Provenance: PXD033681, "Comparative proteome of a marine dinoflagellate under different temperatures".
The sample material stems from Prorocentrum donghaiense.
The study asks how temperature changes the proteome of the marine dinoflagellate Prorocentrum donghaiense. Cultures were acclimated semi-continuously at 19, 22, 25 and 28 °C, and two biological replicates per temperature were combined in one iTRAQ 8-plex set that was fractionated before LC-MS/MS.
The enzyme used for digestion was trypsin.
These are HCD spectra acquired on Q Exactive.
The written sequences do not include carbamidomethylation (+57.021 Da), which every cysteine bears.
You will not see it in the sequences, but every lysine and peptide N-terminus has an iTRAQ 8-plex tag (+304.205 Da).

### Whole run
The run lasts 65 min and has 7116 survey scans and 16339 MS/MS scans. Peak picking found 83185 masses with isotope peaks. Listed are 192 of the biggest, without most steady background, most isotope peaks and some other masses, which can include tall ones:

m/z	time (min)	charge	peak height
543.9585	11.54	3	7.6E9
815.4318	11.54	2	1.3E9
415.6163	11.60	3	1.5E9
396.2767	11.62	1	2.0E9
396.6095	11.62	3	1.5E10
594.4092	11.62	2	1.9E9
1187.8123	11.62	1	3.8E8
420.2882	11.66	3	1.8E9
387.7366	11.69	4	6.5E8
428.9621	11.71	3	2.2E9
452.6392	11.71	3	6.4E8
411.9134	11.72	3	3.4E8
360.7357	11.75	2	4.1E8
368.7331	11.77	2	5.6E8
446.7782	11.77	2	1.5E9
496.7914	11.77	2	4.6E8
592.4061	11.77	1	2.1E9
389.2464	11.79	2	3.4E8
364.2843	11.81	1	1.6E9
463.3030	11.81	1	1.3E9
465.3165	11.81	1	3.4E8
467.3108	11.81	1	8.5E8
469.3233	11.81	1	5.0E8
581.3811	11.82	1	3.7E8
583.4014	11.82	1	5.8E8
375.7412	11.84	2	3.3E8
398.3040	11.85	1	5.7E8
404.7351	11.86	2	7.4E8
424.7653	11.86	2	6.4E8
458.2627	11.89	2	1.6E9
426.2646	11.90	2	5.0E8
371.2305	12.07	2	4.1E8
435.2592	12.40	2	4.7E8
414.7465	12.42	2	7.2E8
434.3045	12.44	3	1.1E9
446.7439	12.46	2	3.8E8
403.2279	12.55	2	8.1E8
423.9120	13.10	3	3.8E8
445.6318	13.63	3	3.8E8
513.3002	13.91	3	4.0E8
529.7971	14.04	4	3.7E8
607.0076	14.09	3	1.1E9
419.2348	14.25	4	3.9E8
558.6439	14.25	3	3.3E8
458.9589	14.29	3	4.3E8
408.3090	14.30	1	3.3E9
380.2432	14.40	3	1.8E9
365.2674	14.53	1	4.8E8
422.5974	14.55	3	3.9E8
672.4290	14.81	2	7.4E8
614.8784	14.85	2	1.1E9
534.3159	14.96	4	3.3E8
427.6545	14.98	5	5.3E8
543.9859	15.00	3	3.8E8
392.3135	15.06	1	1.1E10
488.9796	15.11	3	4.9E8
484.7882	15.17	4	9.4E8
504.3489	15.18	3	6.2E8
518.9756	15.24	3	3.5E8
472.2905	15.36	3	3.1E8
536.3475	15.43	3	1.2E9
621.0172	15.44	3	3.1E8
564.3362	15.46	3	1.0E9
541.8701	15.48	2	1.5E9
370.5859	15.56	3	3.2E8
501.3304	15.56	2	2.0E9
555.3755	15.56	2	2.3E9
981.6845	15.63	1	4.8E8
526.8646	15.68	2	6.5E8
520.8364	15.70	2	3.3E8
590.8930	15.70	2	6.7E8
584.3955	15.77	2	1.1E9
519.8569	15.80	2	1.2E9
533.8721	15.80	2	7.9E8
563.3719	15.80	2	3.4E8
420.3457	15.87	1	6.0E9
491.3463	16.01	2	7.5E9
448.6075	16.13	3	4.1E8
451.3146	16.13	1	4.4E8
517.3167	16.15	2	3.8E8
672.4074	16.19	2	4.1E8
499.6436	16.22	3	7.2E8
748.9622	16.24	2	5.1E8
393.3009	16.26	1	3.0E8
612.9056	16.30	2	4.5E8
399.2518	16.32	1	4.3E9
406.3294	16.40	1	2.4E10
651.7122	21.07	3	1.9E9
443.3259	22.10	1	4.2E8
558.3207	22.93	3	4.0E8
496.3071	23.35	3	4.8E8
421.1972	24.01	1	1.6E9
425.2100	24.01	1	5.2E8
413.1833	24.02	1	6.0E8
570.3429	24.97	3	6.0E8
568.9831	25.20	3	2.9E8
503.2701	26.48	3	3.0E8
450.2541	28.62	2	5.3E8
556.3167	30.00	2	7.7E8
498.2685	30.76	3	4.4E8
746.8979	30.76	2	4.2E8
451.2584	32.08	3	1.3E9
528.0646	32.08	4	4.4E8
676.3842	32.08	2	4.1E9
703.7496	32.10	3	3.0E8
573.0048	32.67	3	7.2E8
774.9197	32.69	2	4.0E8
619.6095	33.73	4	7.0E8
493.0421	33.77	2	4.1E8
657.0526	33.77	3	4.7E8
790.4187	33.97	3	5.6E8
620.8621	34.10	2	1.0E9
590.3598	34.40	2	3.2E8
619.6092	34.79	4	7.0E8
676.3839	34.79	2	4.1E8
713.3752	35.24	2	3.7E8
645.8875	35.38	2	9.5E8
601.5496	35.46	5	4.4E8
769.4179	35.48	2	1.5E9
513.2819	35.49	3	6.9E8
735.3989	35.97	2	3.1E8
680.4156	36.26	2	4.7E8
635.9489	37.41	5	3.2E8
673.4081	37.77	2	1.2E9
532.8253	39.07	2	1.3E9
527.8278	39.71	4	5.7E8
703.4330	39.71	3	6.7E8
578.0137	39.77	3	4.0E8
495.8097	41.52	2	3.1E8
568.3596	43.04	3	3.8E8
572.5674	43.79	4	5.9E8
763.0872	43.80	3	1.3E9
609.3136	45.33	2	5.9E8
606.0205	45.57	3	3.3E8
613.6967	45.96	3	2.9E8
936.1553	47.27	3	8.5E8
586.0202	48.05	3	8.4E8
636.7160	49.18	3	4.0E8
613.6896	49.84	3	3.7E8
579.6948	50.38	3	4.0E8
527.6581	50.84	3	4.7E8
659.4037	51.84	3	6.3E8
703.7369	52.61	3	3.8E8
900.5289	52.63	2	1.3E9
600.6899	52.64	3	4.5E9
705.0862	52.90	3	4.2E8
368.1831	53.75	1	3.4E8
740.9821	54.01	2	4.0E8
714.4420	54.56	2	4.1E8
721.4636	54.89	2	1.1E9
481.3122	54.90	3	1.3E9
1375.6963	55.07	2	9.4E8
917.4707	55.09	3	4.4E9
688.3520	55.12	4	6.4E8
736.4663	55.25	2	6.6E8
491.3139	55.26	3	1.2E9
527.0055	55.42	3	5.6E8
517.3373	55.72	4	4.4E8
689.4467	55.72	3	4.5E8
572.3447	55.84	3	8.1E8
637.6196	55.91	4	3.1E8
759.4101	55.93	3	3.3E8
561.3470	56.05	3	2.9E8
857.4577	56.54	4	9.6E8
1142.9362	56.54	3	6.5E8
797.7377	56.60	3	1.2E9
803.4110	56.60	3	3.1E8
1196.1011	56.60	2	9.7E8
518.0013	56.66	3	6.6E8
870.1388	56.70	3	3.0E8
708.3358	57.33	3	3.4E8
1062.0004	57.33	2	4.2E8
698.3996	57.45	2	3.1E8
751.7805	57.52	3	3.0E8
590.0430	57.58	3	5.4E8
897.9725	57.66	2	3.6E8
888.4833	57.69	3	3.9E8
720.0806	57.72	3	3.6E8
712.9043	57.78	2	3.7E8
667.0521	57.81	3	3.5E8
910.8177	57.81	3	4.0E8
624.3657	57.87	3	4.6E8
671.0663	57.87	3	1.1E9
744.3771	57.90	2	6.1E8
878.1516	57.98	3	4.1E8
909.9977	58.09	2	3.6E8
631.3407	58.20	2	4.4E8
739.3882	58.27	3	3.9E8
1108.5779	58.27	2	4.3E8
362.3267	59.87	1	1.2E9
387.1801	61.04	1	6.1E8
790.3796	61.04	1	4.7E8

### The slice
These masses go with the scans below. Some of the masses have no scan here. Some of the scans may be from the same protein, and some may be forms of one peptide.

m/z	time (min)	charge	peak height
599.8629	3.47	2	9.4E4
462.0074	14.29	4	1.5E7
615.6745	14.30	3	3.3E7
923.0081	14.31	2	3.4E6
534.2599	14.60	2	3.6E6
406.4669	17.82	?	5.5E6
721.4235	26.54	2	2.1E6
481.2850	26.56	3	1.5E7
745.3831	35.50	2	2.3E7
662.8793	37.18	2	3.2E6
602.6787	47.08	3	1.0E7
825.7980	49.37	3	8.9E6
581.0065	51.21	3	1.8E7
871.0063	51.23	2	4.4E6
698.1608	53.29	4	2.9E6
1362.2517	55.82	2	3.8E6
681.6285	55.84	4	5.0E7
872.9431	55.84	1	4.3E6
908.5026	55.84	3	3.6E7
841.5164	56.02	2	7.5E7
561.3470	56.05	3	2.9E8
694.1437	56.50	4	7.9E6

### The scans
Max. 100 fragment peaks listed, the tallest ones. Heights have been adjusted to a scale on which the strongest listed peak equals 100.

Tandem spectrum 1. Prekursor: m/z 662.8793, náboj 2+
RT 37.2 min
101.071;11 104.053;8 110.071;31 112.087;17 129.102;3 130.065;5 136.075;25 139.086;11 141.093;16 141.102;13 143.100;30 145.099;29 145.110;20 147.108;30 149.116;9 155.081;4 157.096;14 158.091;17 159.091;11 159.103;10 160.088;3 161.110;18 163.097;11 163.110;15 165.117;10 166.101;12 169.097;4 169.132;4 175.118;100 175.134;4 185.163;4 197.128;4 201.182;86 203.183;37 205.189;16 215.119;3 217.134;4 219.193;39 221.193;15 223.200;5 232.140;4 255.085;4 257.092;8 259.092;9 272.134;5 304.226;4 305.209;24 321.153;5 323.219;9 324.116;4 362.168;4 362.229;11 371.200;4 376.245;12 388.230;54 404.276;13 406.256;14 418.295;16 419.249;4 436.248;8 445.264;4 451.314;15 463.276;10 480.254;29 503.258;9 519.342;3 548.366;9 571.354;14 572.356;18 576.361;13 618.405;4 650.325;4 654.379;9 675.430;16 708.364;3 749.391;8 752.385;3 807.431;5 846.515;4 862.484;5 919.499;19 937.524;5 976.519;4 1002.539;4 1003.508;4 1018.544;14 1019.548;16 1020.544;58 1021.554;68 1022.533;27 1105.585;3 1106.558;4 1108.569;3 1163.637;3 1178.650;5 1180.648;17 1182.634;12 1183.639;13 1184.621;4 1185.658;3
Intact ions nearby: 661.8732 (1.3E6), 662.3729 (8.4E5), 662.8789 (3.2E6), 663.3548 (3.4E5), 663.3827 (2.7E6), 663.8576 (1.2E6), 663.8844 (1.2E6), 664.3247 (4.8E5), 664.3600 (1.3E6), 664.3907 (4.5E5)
Call: TGIVFN[Deamidated]VNR
How sure: 0.99
Fragment assignments:
* 112.09 = immonium R-17
* 158.09 = y(1)-17
* 175.12 = y(1)
* 272.13 = y(2)-17
* 305.21 = intact tag
* 362.17 = internal VFN[Deamidated]
* 371.20 = y(3)-17
* 388.23 = y(3)
* 406.26 = b(1)
* 445.26 = b(2)-18
* 463.28 = b(2)
* 503.26 = y(4)
* 548.37 = a(3)
* 576.36 = b(3)
* 650.33 = y(5)
* 654.38 = precursor-17^2+
* 675.43 = b(4)
* 749.39 = y(6)
* 862.48 = y(7)
* 919.50 = y(8)
* 937.52 = b(6)

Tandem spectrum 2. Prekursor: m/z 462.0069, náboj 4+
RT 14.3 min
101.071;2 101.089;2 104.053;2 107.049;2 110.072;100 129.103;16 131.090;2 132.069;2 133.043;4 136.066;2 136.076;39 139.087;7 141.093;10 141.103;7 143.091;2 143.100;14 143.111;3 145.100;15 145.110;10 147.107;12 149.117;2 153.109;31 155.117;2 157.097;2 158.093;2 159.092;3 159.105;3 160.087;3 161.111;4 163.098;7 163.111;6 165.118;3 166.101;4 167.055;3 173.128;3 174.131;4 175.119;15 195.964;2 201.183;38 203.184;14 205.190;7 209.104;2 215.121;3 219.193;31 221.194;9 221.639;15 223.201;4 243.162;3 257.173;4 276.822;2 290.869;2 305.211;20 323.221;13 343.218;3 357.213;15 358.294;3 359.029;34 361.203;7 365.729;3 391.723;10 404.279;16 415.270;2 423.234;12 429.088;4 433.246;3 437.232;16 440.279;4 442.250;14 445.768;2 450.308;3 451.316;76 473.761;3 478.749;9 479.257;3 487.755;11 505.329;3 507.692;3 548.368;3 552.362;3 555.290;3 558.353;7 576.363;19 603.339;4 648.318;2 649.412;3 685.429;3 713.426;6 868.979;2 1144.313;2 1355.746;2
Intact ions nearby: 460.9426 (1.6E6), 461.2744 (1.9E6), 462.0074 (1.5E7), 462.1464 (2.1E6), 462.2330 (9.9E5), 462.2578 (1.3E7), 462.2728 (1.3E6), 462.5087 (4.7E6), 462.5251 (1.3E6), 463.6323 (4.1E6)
Call: VTAHCTYTGVK
How sure: 0.99
Fragment assignments:
* 110.07 = immonium H
* 133.04 = immonium C(cam)
* 136.08 = immonium Y
* 305.21 = intact tag
* 357.21 = b(4)^2+
* 404.28 = b(1)
* 437.23 = b(5)^2+
* 451.32 = y(1)
* 478.75 = b(6)-18^2+
* 487.76 = b(6)^2+
* 505.33 = b(2)
* 548.37 = a(3)
* 558.35 = b(3)-18
* 576.36 = b(3)
* 648.32 = b(9)^2+
* 685.43 = a(4)
* 713.43 = b(4)

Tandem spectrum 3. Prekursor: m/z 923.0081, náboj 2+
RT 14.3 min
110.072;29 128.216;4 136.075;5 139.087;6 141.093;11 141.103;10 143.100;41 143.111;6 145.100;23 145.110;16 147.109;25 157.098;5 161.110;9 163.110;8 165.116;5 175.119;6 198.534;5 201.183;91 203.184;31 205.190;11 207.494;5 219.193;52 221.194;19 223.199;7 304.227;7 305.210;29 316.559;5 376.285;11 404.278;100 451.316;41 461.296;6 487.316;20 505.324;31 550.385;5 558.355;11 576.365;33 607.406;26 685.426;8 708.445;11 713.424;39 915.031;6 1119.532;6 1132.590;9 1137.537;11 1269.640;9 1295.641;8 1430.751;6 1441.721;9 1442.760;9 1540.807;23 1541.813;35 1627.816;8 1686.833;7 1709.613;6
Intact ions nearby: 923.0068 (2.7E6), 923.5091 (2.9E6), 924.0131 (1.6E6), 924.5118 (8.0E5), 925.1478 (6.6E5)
Same neutral mass as scan 2, in a different charge state and at about the same time. The peaks in common include scan 2's b(1), b(2), b(3), b(4) and y(1).
Call: VTAHCTYTGVK
How sure: 0.99
Fragment assignments:
* 110.07 = immonium H
* 136.08 = immonium Y
* 305.21 = intact tag
* 376.29 = a(1)
* 404.28 = b(1)
* 451.32 = y(1)
* 487.32 = b(2)-18
* 505.32 = b(2)
* 550.39 = y(2)
* 558.36 = b(3)-18
* 576.37 = b(3)
* 607.41 = y(3)
* 685.43 = a(4)
* 708.45 = y(4)
* 713.42 = b(4)
* 1119.53 = b(7)-18
* 1132.59 = y(7)
* 1137.54 = b(7)
* 1269.64 = y(8)
* 1295.64 = b(9)
* 1441.72 = y(10)

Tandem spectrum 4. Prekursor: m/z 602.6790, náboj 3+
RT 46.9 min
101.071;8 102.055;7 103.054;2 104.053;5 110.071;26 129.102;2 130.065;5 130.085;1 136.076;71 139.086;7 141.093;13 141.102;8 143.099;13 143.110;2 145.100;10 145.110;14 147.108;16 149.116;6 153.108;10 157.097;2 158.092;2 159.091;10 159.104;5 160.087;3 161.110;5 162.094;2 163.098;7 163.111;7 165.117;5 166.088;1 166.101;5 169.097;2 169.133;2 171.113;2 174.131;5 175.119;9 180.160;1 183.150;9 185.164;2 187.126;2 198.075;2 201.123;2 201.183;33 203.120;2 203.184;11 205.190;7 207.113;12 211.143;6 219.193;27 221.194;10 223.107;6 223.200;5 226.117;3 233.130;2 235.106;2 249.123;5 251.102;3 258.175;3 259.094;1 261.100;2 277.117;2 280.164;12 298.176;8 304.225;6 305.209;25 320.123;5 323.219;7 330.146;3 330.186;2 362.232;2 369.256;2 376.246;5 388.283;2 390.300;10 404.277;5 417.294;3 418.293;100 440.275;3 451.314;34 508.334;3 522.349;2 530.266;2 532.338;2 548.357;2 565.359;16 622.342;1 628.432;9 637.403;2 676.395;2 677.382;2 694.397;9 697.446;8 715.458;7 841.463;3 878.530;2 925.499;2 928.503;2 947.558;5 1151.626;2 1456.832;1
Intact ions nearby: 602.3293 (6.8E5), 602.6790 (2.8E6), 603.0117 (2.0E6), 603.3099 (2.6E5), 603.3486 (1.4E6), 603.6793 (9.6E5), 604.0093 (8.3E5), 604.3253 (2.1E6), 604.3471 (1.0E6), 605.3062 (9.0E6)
Call: IPLSYSFENK
How sure: 0.99
Fragment assignments:
* 102.06 = immonium E
* 136.08 = immonium Y
* 280.16 = internal PLS-18
* 298.18 = internal PLS
* 305.21 = intact tag
* 390.30 = a(1)
* 418.29 = b(1)
* 451.31 = y(1)
* 565.36 = y(2)
* 628.43 = b(3)
* 676.40 = y(3)-18
* 694.40 = y(3)
* 697.45 = b(4)-18
* 715.46 = b(4)
* 841.46 = y(4)
* 878.53 = b(5)
* 928.50 = y(5)

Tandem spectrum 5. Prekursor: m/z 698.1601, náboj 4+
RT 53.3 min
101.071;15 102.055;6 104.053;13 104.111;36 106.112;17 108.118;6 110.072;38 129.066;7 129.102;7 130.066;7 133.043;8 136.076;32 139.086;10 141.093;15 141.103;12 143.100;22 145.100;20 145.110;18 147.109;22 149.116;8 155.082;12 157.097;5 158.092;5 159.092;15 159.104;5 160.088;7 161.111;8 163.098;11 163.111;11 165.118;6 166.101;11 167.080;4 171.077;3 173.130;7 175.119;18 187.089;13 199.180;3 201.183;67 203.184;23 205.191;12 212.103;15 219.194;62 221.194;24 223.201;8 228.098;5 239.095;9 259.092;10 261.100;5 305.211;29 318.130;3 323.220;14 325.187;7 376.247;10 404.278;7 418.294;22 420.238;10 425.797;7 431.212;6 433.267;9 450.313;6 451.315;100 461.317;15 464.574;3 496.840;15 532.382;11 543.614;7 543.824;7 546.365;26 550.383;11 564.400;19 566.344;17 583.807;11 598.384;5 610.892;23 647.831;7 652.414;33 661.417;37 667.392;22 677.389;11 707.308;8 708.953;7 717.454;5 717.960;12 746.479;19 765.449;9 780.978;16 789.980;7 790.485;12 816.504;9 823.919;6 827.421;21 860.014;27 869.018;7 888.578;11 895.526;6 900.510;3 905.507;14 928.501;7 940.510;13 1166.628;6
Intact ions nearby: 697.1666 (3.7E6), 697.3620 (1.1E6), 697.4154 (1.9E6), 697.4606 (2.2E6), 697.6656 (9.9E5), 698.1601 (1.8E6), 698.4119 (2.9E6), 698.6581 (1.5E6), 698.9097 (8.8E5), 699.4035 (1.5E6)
Call: KLAAVETLGSASIICTDK
How sure: 0.99
Fragment assignments:
* 102.06 = immonium E
* 133.04 = immonium C(cam)
* 305.21 = intact tag
* 425.80 = b(2)^2+
* 451.32 = y(1)
* 461.32 = b(3)^2+
* 496.84 = b(4)^2+
* 546.37 = b(5)^2+
* 566.34 = y(2)
* 610.89 = b(6)^2+
* 652.41 = b(7)-18^2+
* 661.42 = b(7)^2+
* 667.39 = y(3)
* 708.95 = b(8)-18^2+
* 717.96 = b(8)^2+
* 746.48 = b(9)^2+
* 780.98 = b(10)-18^2+
* 789.98 = b(10)^2+
* 790.49 = b(10)^2+ isotope
* 816.50 = b(11)-18^2+
* 827.42 = y(4)
* 860.01 = b(12)-18^2+
* 869.02 = b(12)^2+
* 940.51 = y(5)

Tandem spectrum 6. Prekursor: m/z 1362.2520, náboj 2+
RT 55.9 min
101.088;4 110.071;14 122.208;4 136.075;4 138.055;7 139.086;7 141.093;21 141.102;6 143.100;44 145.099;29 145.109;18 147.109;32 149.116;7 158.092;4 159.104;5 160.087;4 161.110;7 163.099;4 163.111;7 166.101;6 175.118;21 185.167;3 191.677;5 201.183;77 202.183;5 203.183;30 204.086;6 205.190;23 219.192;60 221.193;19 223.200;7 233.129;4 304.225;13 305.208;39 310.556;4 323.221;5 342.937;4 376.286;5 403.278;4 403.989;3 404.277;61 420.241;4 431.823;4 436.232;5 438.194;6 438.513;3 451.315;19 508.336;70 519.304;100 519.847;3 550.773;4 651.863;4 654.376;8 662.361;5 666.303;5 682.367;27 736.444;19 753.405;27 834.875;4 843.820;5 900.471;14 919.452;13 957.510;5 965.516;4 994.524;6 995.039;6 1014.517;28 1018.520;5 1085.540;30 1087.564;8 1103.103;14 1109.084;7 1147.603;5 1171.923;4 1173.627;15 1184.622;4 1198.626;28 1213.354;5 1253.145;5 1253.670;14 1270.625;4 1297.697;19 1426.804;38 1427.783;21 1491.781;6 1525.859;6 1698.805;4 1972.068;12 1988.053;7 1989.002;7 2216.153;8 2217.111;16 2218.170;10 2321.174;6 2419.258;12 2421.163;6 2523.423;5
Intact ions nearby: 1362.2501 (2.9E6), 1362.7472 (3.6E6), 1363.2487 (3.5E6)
Call: VDYAFNALVPRPPQDIDGK
How sure: 0.99
Fragment assignments:
* 136.08 = immonium Y
* 305.21 = intact tag
* 376.29 = a(1)
* 404.28 = b(1)
* 438.19 = internal PPQD
* 451.32 = y(1)
* 508.34 = y(2)
* 519.30 = b(2)
* 654.38 = a(3)
* 666.30 = internal PPQDID
* 682.37 = b(3)
* 736.44 = y(4)
* 753.41 = b(4)
* 900.47 = b(5)
* 994.52 = b(15)^2+
* 1014.52 = b(6)
* 1085.54 = b(7)
* 1103.10 = y(17)^2+
* 1173.63 = y(8)
* 1198.63 = b(8)
* 1297.70 = b(9)
* 1426.80 = y(10)
* 1525.86 = y(11)
* 1988.05 = b(15)
* 2216.15 = b(17)

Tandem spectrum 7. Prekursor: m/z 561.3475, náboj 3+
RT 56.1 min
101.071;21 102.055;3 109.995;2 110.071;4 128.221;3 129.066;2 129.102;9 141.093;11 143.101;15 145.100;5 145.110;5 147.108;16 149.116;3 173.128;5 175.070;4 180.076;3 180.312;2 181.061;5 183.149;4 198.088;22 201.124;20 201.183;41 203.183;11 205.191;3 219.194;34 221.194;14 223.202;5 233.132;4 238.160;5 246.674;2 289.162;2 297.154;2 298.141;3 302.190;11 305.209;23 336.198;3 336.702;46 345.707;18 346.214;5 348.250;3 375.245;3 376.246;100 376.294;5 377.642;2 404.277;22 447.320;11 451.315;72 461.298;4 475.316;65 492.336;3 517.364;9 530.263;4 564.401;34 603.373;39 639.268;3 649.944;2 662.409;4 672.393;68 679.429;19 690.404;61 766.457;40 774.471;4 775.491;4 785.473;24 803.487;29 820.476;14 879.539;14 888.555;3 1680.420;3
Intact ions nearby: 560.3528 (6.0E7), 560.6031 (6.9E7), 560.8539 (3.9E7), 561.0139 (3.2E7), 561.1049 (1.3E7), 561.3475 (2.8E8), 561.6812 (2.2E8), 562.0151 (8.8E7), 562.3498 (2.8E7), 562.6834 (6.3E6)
Call: AVQSLISDLK
How sure: 0.99
Fragment assignments:
* 101.07 = immonium Q
* 173.13 = internal SL-28
* 201.12 = internal SL
* 305.21 = intact tag
* 348.25 = a(1)
* 376.25 = b(1)
* 447.32 = a(2)
* 451.32 = y(1)
* 475.32 = b(2)
* 564.40 = y(2)
* 603.37 = b(3)
* 662.41 = a(4)
* 672.39 = b(4)-18
* 679.43 = y(3)
* 690.40 = b(4)
* 766.46 = y(4)
* 775.49 = a(5)
* 785.47 = b(5)-18
* 803.49 = b(5)
* 879.54 = y(5)

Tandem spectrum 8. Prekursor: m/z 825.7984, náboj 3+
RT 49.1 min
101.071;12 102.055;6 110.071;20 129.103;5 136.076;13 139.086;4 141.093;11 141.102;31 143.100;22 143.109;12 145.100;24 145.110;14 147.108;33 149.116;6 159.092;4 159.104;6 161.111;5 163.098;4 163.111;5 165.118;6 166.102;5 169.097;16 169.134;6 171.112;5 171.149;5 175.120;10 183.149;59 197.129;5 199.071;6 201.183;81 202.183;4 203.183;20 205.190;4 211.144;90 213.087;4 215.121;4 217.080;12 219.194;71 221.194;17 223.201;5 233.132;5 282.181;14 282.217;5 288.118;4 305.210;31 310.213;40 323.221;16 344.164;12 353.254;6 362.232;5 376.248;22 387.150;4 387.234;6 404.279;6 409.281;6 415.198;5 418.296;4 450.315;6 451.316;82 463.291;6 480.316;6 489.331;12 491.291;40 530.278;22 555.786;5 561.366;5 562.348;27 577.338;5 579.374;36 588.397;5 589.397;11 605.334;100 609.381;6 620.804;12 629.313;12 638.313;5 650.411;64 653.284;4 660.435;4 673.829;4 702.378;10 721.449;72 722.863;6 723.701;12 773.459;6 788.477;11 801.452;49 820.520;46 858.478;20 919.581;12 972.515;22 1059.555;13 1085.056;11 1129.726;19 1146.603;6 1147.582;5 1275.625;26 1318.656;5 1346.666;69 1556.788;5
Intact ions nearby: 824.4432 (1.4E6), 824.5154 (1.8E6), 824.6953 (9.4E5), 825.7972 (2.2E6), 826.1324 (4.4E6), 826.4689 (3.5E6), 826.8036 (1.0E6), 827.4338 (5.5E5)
Call: WNPVGNSSEAPLVVAAQK
How sure: 0.99
Fragment assignments:
* 101.07 = immonium Q
* 102.06 = immonium E
* 141.10 = internal AP-28
* 159.09 = immonium W
* 169.10 = internal AP
* 169.13 = internal PV-28
* 171.11 = internal VA
* 183.15 = internal PL-28
* 197.13 = internal PV
* 199.07 = internal SE-18
* 211.14 = internal PL
* 217.08 = internal SE
* 282.18 = internal APL
* 288.12 = internal SEA
* 305.21 = intact tag
* 310.21 = internal PLV
* 409.28 = internal PLVV
* 451.32 = y(1)
* 463.29 = a(1)
* 480.32 = internal PLVVA
* 491.29 = b(1)
* 561.37 = y(2)-18
* 562.35 = y(2)-17
* 577.34 = a(2)
* 579.37 = y(2)
* 605.33 = b(2)
* 650.41 = y(3)
* 702.38 = b(3)
* 721.45 = y(4)
* 773.46 = a(4)
* 801.45 = b(4)
* 820.52 = y(5)
* 858.48 = b(5)
* 919.58 = y(6)
* 972.52 = b(6)
* 1059.56 = b(7)
* 1129.73 = y(8)
* 1146.60 = b(8)
* 1275.63 = b(9)
* 1346.67 = b(10)
* 1556.79 = b(12)

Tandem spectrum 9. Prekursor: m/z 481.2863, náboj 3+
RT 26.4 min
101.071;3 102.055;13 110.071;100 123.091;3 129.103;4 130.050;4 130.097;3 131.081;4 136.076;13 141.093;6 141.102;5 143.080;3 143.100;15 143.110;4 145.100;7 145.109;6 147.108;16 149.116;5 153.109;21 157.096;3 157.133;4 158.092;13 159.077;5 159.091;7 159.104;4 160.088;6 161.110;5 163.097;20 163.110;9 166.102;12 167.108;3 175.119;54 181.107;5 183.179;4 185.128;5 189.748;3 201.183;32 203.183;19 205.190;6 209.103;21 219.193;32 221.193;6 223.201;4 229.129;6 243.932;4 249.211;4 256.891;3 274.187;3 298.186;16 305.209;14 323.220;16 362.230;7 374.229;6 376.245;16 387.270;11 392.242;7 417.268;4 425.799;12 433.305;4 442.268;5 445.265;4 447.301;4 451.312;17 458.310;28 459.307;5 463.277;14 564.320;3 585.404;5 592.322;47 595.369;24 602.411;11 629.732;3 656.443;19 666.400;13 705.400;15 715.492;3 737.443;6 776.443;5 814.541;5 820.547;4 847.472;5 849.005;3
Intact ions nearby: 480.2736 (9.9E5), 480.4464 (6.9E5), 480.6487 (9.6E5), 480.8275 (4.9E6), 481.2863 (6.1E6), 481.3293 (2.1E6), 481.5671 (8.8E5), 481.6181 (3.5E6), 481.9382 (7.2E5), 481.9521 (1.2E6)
Call: SAELAAHALVR
How sure: 0.99
Fragment assignments:
* 102.06 = immonium E
* 110.07 = immonium H
* 143.08 = internal AA
* 157.13 = internal LA-28
* 158.09 = y(1)-17
* 175.12 = y(1)
* 181.11 = internal AH-28
* 185.13 = internal LA
* 209.10 = internal AH
* 274.19 = y(2)
* 298.19 = y(5)^2+
* 305.21 = intact tag
* 387.27 = y(3)
* 392.24 = b(1)
* 445.27 = b(2)-18
* 458.31 = y(4)
* 463.28 = b(2)
* 564.32 = a(3)
* 592.32 = b(3)
* 595.37 = y(5)
* 666.40 = y(6)
* 705.40 = b(4)
* 737.44 = y(7)
* 776.44 = b(5)
* 847.47 = b(6)

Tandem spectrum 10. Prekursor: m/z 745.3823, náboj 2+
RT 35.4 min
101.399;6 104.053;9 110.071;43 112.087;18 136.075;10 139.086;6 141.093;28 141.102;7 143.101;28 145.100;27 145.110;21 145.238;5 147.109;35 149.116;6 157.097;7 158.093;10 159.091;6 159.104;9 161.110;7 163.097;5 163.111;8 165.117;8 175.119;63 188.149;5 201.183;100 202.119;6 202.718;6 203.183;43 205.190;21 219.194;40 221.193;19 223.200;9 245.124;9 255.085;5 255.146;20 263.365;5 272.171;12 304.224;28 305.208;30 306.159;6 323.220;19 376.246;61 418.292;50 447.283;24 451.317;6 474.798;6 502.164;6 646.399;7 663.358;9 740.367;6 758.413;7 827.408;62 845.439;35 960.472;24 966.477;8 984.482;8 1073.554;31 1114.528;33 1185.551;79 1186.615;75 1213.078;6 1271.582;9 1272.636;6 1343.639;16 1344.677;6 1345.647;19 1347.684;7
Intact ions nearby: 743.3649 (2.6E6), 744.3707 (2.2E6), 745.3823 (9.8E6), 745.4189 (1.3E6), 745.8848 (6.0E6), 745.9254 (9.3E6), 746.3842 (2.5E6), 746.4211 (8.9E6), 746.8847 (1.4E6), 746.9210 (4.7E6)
Call: no peptide assigned

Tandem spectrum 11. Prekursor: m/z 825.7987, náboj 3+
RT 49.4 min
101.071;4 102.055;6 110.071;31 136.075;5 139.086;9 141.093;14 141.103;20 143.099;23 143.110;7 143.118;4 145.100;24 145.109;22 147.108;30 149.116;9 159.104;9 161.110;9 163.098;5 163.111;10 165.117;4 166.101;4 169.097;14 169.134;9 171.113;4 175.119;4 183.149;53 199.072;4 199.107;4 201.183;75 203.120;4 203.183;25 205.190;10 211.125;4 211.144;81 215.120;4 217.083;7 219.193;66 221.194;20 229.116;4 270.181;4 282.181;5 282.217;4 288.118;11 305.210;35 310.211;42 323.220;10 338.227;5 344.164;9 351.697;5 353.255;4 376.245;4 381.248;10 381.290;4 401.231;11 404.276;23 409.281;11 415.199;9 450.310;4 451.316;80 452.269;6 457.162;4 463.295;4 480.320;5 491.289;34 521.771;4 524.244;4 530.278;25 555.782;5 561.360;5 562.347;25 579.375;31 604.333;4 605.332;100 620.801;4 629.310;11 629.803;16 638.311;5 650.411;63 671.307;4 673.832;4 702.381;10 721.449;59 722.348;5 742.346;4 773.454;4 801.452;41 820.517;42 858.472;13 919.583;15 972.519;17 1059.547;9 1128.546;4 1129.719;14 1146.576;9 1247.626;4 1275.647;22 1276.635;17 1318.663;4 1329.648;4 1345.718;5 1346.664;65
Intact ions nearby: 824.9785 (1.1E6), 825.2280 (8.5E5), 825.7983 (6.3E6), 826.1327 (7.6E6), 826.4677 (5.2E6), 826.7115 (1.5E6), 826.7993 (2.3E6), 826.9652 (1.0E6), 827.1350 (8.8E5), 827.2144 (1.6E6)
The same precursor as scan 8 and at about the same time. The peaks in common include that scan's b(10), y(1), y(2), y(3), y(4), y(5), y(6) and y(8).
Call: WNPVGNSSEAPLVVAAQK
How sure: 0.99
Fragment assignments:
* 101.07 = immonium Q
* 102.06 = immonium E
* 270.18 = internal VVA
* 282.18 = internal APL
* 288.12 = internal SEA
* 305.21 = intact tag
* 310.21 = internal PLV
* 381.25 = internal APLV
* 409.28 = internal PLVV
* 451.32 = y(1)
* 463.30 = a(1)
* 491.29 = b(1)
* 561.36 = y(2)-18
* 562.35 = y(2)-17
* 579.38 = y(2)
* 605.33 = b(2)
* 650.41 = y(3)
* 702.38 = b(3)
* 721.45 = y(4)
* 773.45 = a(4)
* 801.45 = b(4)
* 820.52 = y(5)
* 858.47 = b(5)
* 919.58 = y(6)
* 972.52 = b(6)
* 1059.55 = b(7)
* 1129.72 = y(8)
* 1146.58 = b(8)
* 1318.66 = a(10)
* 1329.65 = b(10)-17
* 1346.66 = b(10)

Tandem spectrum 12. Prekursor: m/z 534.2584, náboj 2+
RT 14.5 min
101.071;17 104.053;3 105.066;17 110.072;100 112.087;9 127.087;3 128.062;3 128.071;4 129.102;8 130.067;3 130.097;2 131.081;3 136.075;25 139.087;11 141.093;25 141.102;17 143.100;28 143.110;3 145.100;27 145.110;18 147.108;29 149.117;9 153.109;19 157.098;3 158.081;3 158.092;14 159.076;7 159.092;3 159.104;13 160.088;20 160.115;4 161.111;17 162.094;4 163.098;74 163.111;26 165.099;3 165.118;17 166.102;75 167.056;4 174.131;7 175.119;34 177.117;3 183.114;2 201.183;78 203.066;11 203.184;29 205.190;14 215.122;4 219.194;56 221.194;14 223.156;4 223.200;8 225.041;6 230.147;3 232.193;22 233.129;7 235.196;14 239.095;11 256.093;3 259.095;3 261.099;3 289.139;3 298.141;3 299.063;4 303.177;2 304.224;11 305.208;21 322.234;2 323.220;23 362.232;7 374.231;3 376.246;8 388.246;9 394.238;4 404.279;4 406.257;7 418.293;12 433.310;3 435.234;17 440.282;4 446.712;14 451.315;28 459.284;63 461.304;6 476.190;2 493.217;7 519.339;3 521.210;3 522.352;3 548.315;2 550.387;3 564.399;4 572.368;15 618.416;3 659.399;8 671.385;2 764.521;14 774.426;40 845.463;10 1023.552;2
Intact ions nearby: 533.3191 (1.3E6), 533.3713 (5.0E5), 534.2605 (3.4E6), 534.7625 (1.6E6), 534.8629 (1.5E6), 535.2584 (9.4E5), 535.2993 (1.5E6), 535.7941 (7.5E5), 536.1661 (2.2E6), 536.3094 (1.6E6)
Call: no peptide assigned

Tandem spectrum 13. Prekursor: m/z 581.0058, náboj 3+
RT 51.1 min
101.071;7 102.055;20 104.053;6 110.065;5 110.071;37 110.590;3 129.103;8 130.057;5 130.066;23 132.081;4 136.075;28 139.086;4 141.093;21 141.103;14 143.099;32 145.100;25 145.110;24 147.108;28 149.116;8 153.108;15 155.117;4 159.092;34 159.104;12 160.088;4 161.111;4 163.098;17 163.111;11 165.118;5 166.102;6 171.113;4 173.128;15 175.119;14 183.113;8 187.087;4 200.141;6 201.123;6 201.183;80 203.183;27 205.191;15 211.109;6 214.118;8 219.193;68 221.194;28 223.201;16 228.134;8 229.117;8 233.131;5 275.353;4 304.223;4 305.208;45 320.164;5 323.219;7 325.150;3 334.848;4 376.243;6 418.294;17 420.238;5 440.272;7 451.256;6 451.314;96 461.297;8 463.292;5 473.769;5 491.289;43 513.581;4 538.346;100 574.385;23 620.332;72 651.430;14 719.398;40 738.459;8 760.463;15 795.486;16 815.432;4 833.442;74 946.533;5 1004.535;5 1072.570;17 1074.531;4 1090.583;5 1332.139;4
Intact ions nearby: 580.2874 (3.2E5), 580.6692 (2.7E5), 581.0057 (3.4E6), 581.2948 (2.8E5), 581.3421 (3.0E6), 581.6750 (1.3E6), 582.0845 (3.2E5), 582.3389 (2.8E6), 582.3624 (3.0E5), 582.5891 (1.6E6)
Call: WEVNLGSLSK
How sure: 0.99
Fragment assignments:
* 102.06 = immonium E
* 159.09 = immonium W
* 305.21 = intact tag
* 451.31 = y(1)
* 463.29 = a(1)
* 491.29 = b(1)
* 538.35 = y(2)
* 620.33 = b(2)
* 651.43 = y(3)
* 719.40 = b(3)
* 738.46 = y(4)
* 795.49 = y(5)
* 815.43 = b(4)-18
* 833.44 = b(4)
* 946.53 = b(5)
* 1072.57 = b(7)-18
* 1090.58 = b(7)

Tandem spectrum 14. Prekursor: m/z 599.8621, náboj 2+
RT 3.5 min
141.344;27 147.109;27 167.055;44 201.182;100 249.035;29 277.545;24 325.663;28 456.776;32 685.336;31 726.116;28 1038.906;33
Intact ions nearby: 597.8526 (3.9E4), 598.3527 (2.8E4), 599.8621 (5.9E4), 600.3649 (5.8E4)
Call: no reliable match

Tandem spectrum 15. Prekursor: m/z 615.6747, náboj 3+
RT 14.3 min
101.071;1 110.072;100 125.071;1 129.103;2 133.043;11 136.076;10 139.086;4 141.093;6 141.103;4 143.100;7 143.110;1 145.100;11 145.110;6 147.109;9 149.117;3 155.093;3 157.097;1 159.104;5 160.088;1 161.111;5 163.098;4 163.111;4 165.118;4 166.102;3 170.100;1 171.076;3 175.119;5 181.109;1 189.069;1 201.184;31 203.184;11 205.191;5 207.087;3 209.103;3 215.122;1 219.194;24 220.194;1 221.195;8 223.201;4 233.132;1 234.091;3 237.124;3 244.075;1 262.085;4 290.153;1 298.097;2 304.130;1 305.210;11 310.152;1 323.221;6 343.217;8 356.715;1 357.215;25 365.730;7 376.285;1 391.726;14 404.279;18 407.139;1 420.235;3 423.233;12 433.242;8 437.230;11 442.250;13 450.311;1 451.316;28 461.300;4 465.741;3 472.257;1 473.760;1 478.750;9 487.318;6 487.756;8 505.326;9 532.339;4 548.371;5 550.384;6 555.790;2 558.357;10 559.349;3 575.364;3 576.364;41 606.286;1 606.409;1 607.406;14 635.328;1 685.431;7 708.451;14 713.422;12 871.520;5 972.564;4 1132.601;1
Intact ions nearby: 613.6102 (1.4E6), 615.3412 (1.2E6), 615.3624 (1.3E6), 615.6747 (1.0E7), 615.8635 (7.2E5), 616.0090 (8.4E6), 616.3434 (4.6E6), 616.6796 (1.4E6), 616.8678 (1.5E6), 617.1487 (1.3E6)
Same neutral mass as scan 3, in a different charge state and at about the same time. Shared peaks include scan 3's b(2), b(3), b(4), y(1), y(2), y(3), y(4) and y(7).
Call: VTAHCTYTGVK
How sure: 0.99
Fragment assignments:
* 110.07 = immonium H
* 129.10 = internal GV-28
* 133.04 = immonium C(cam)
* 136.08 = immonium Y
* 157.10 = internal GV
* 181.11 = internal AH-28
* 209.10 = internal AH
* 234.09 = internal CT-28
* 244.08 = internal CT-18
* 262.09 = internal CT
* 298.10 = internal HC
* 305.21 = intact tag
* 310.15 = internal TAH
* 357.22 = b(4)^2+
* 376.29 = a(1)
* 404.28 = b(1)
* 437.23 = b(5)^2+
* 451.32 = y(1)
* 478.75 = b(6)-18^2+
* 487.32 = b(2)-18
* 487.76 = b(6)^2+
* 505.33 = b(2)
* 548.37 = a(3)
* 550.38 = y(2)
* 558.36 = b(3)-18
* 576.36 = b(3)
* 607.41 = y(3)
* 635.33 = y(8)^2+
* 685.43 = a(4)
* 708.45 = y(4)
* 713.42 = b(4)
* 871.52 = y(5)
* 972.56 = y(6)
* 1132.60 = y(7)

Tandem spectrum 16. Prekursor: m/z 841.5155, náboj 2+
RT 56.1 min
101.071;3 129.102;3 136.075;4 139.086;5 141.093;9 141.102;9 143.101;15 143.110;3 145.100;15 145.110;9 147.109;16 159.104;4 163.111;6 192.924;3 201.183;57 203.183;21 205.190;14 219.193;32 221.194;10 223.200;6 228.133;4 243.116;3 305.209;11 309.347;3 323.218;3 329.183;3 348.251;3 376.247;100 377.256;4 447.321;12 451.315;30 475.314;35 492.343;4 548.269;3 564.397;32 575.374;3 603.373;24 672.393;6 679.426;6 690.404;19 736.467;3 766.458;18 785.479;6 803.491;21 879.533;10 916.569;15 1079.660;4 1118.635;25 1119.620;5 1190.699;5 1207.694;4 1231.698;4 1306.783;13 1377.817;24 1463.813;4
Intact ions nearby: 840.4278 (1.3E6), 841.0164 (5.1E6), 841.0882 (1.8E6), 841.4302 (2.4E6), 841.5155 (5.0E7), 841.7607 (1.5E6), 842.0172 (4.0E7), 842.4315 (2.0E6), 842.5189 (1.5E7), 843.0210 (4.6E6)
The same neutral mass as scan 7, in a different charge state and at about the same time. The peaks in common include that scan's b(3), b(4), b(5), y(1), y(2), y(3), y(4) and y(5).
Call: AVQSLISDLK
How sure: 0.99
Fragment assignments:
* 101.07 = immonium Q
* 228.13 = internal VQ
* 305.21 = intact tag
* 348.25 = a(1)
* 376.25 = b(1)
* 447.32 = a(2)
* 451.32 = y(1)
* 475.31 = b(2)
* 564.40 = y(2)
* 575.37 = a(3)
* 603.37 = b(3)
* 672.39 = b(4)-18
* 679.43 = y(3)
* 690.40 = b(4)
* 766.46 = y(4)
* 785.48 = b(5)-18
* 803.49 = b(5)
* 879.53 = y(5)
* 916.57 = b(6)
* 1079.66 = y(7)
* 1118.64 = b(8)
* 1190.70 = y(8)-17
* 1207.69 = y(8)
* 1231.70 = b(9)
* 1306.78 = y(9)

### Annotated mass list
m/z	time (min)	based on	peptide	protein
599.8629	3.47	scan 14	unassigned	-
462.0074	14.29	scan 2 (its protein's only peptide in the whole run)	VTAHCTYTGVK	Uncharacterized protein (A0ABN9WET5) (rests on one peptide)
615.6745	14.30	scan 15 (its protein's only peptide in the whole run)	VTAHCTYTGVK	Uncharacterized protein (A0ABN9WET5) (rests on one peptide)
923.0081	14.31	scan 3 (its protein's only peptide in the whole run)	VTAHCTYTGVK	Uncharacterized protein (A0ABN9WET5) (rests on one peptide)
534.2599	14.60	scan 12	unassigned	-
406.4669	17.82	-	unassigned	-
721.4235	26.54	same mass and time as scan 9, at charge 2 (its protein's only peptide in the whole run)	SAELAAHALVR	PPM-type phosphatase domain-containing protein (A0ABN9RK05) (rests on one peptide)
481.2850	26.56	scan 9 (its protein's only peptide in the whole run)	SAELAAHALVR	PPM-type phosphatase domain-containing protein (A0ABN9RK05) (rests on one peptide)
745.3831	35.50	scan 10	unassigned	-
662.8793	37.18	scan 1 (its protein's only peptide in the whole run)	TGIVFN[Deamidated]VNR	Ribosomal protein L21 (A0ABN9SZZ1) (rests on one peptide)
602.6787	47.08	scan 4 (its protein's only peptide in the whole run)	IPLSYSFENK	Beta-glucosidase (A0ABN9TAC3) (rests on one peptide)
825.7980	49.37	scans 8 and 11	WNPVGNSSEAPLVVAAQK	P-type Ca(2+) transporter (A0ABN9SUV8)
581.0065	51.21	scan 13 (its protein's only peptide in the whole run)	WEVNLGSLSK	EIF3d (A0ABN9YIQ7) (rests on one peptide)
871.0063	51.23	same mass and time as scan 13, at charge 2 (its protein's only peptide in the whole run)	WEVNLGSLSK	EIF3d (A0ABN9YIQ7) (rests on one peptide)
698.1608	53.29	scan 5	KLAAVETLGSASIICTDK	P-type Ca(2+) transporter (A0ABN9SUV8)
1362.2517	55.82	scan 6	VDYAFNALVPRPPQDIDGK	ATPTG10-like domain-containing protein (A0ABN9WNQ5)
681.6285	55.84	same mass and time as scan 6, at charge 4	VDYAFNALVPRPPQDIDGK	ATPTG10-like domain-containing protein (A0ABN9WNQ5)
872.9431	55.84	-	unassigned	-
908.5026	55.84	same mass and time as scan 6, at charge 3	VDYAFNALVPRPPQDIDGK	ATPTG10-like domain-containing protein (A0ABN9WNQ5)
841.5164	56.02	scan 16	AVQSLISDLK	ATPTG10-like domain-containing protein (A0ABN9WNQ5)
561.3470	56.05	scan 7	AVQSLISDLK	ATPTG10-like domain-containing protein (A0ABN9WNQ5)
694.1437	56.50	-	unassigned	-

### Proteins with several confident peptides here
- Scans 5, 8 and 11: 2 peptides of P-type Ca(2+) transporter (PCOR1329_LOCUS32788, A0ABN9SUV8, Prorocentrum cordatum). These scans cover residues 309-326 and 401-418 of its 1063 residues.
- Scans 6, 7 and 16: 2 peptides of ATPTG10-like domain-containing protein (PCOR1329_LOCUS69107, A0ABN9WNQ5, Prorocentrum cordatum). These scans cover residues 12-21 and 70-88 of its 116 residues.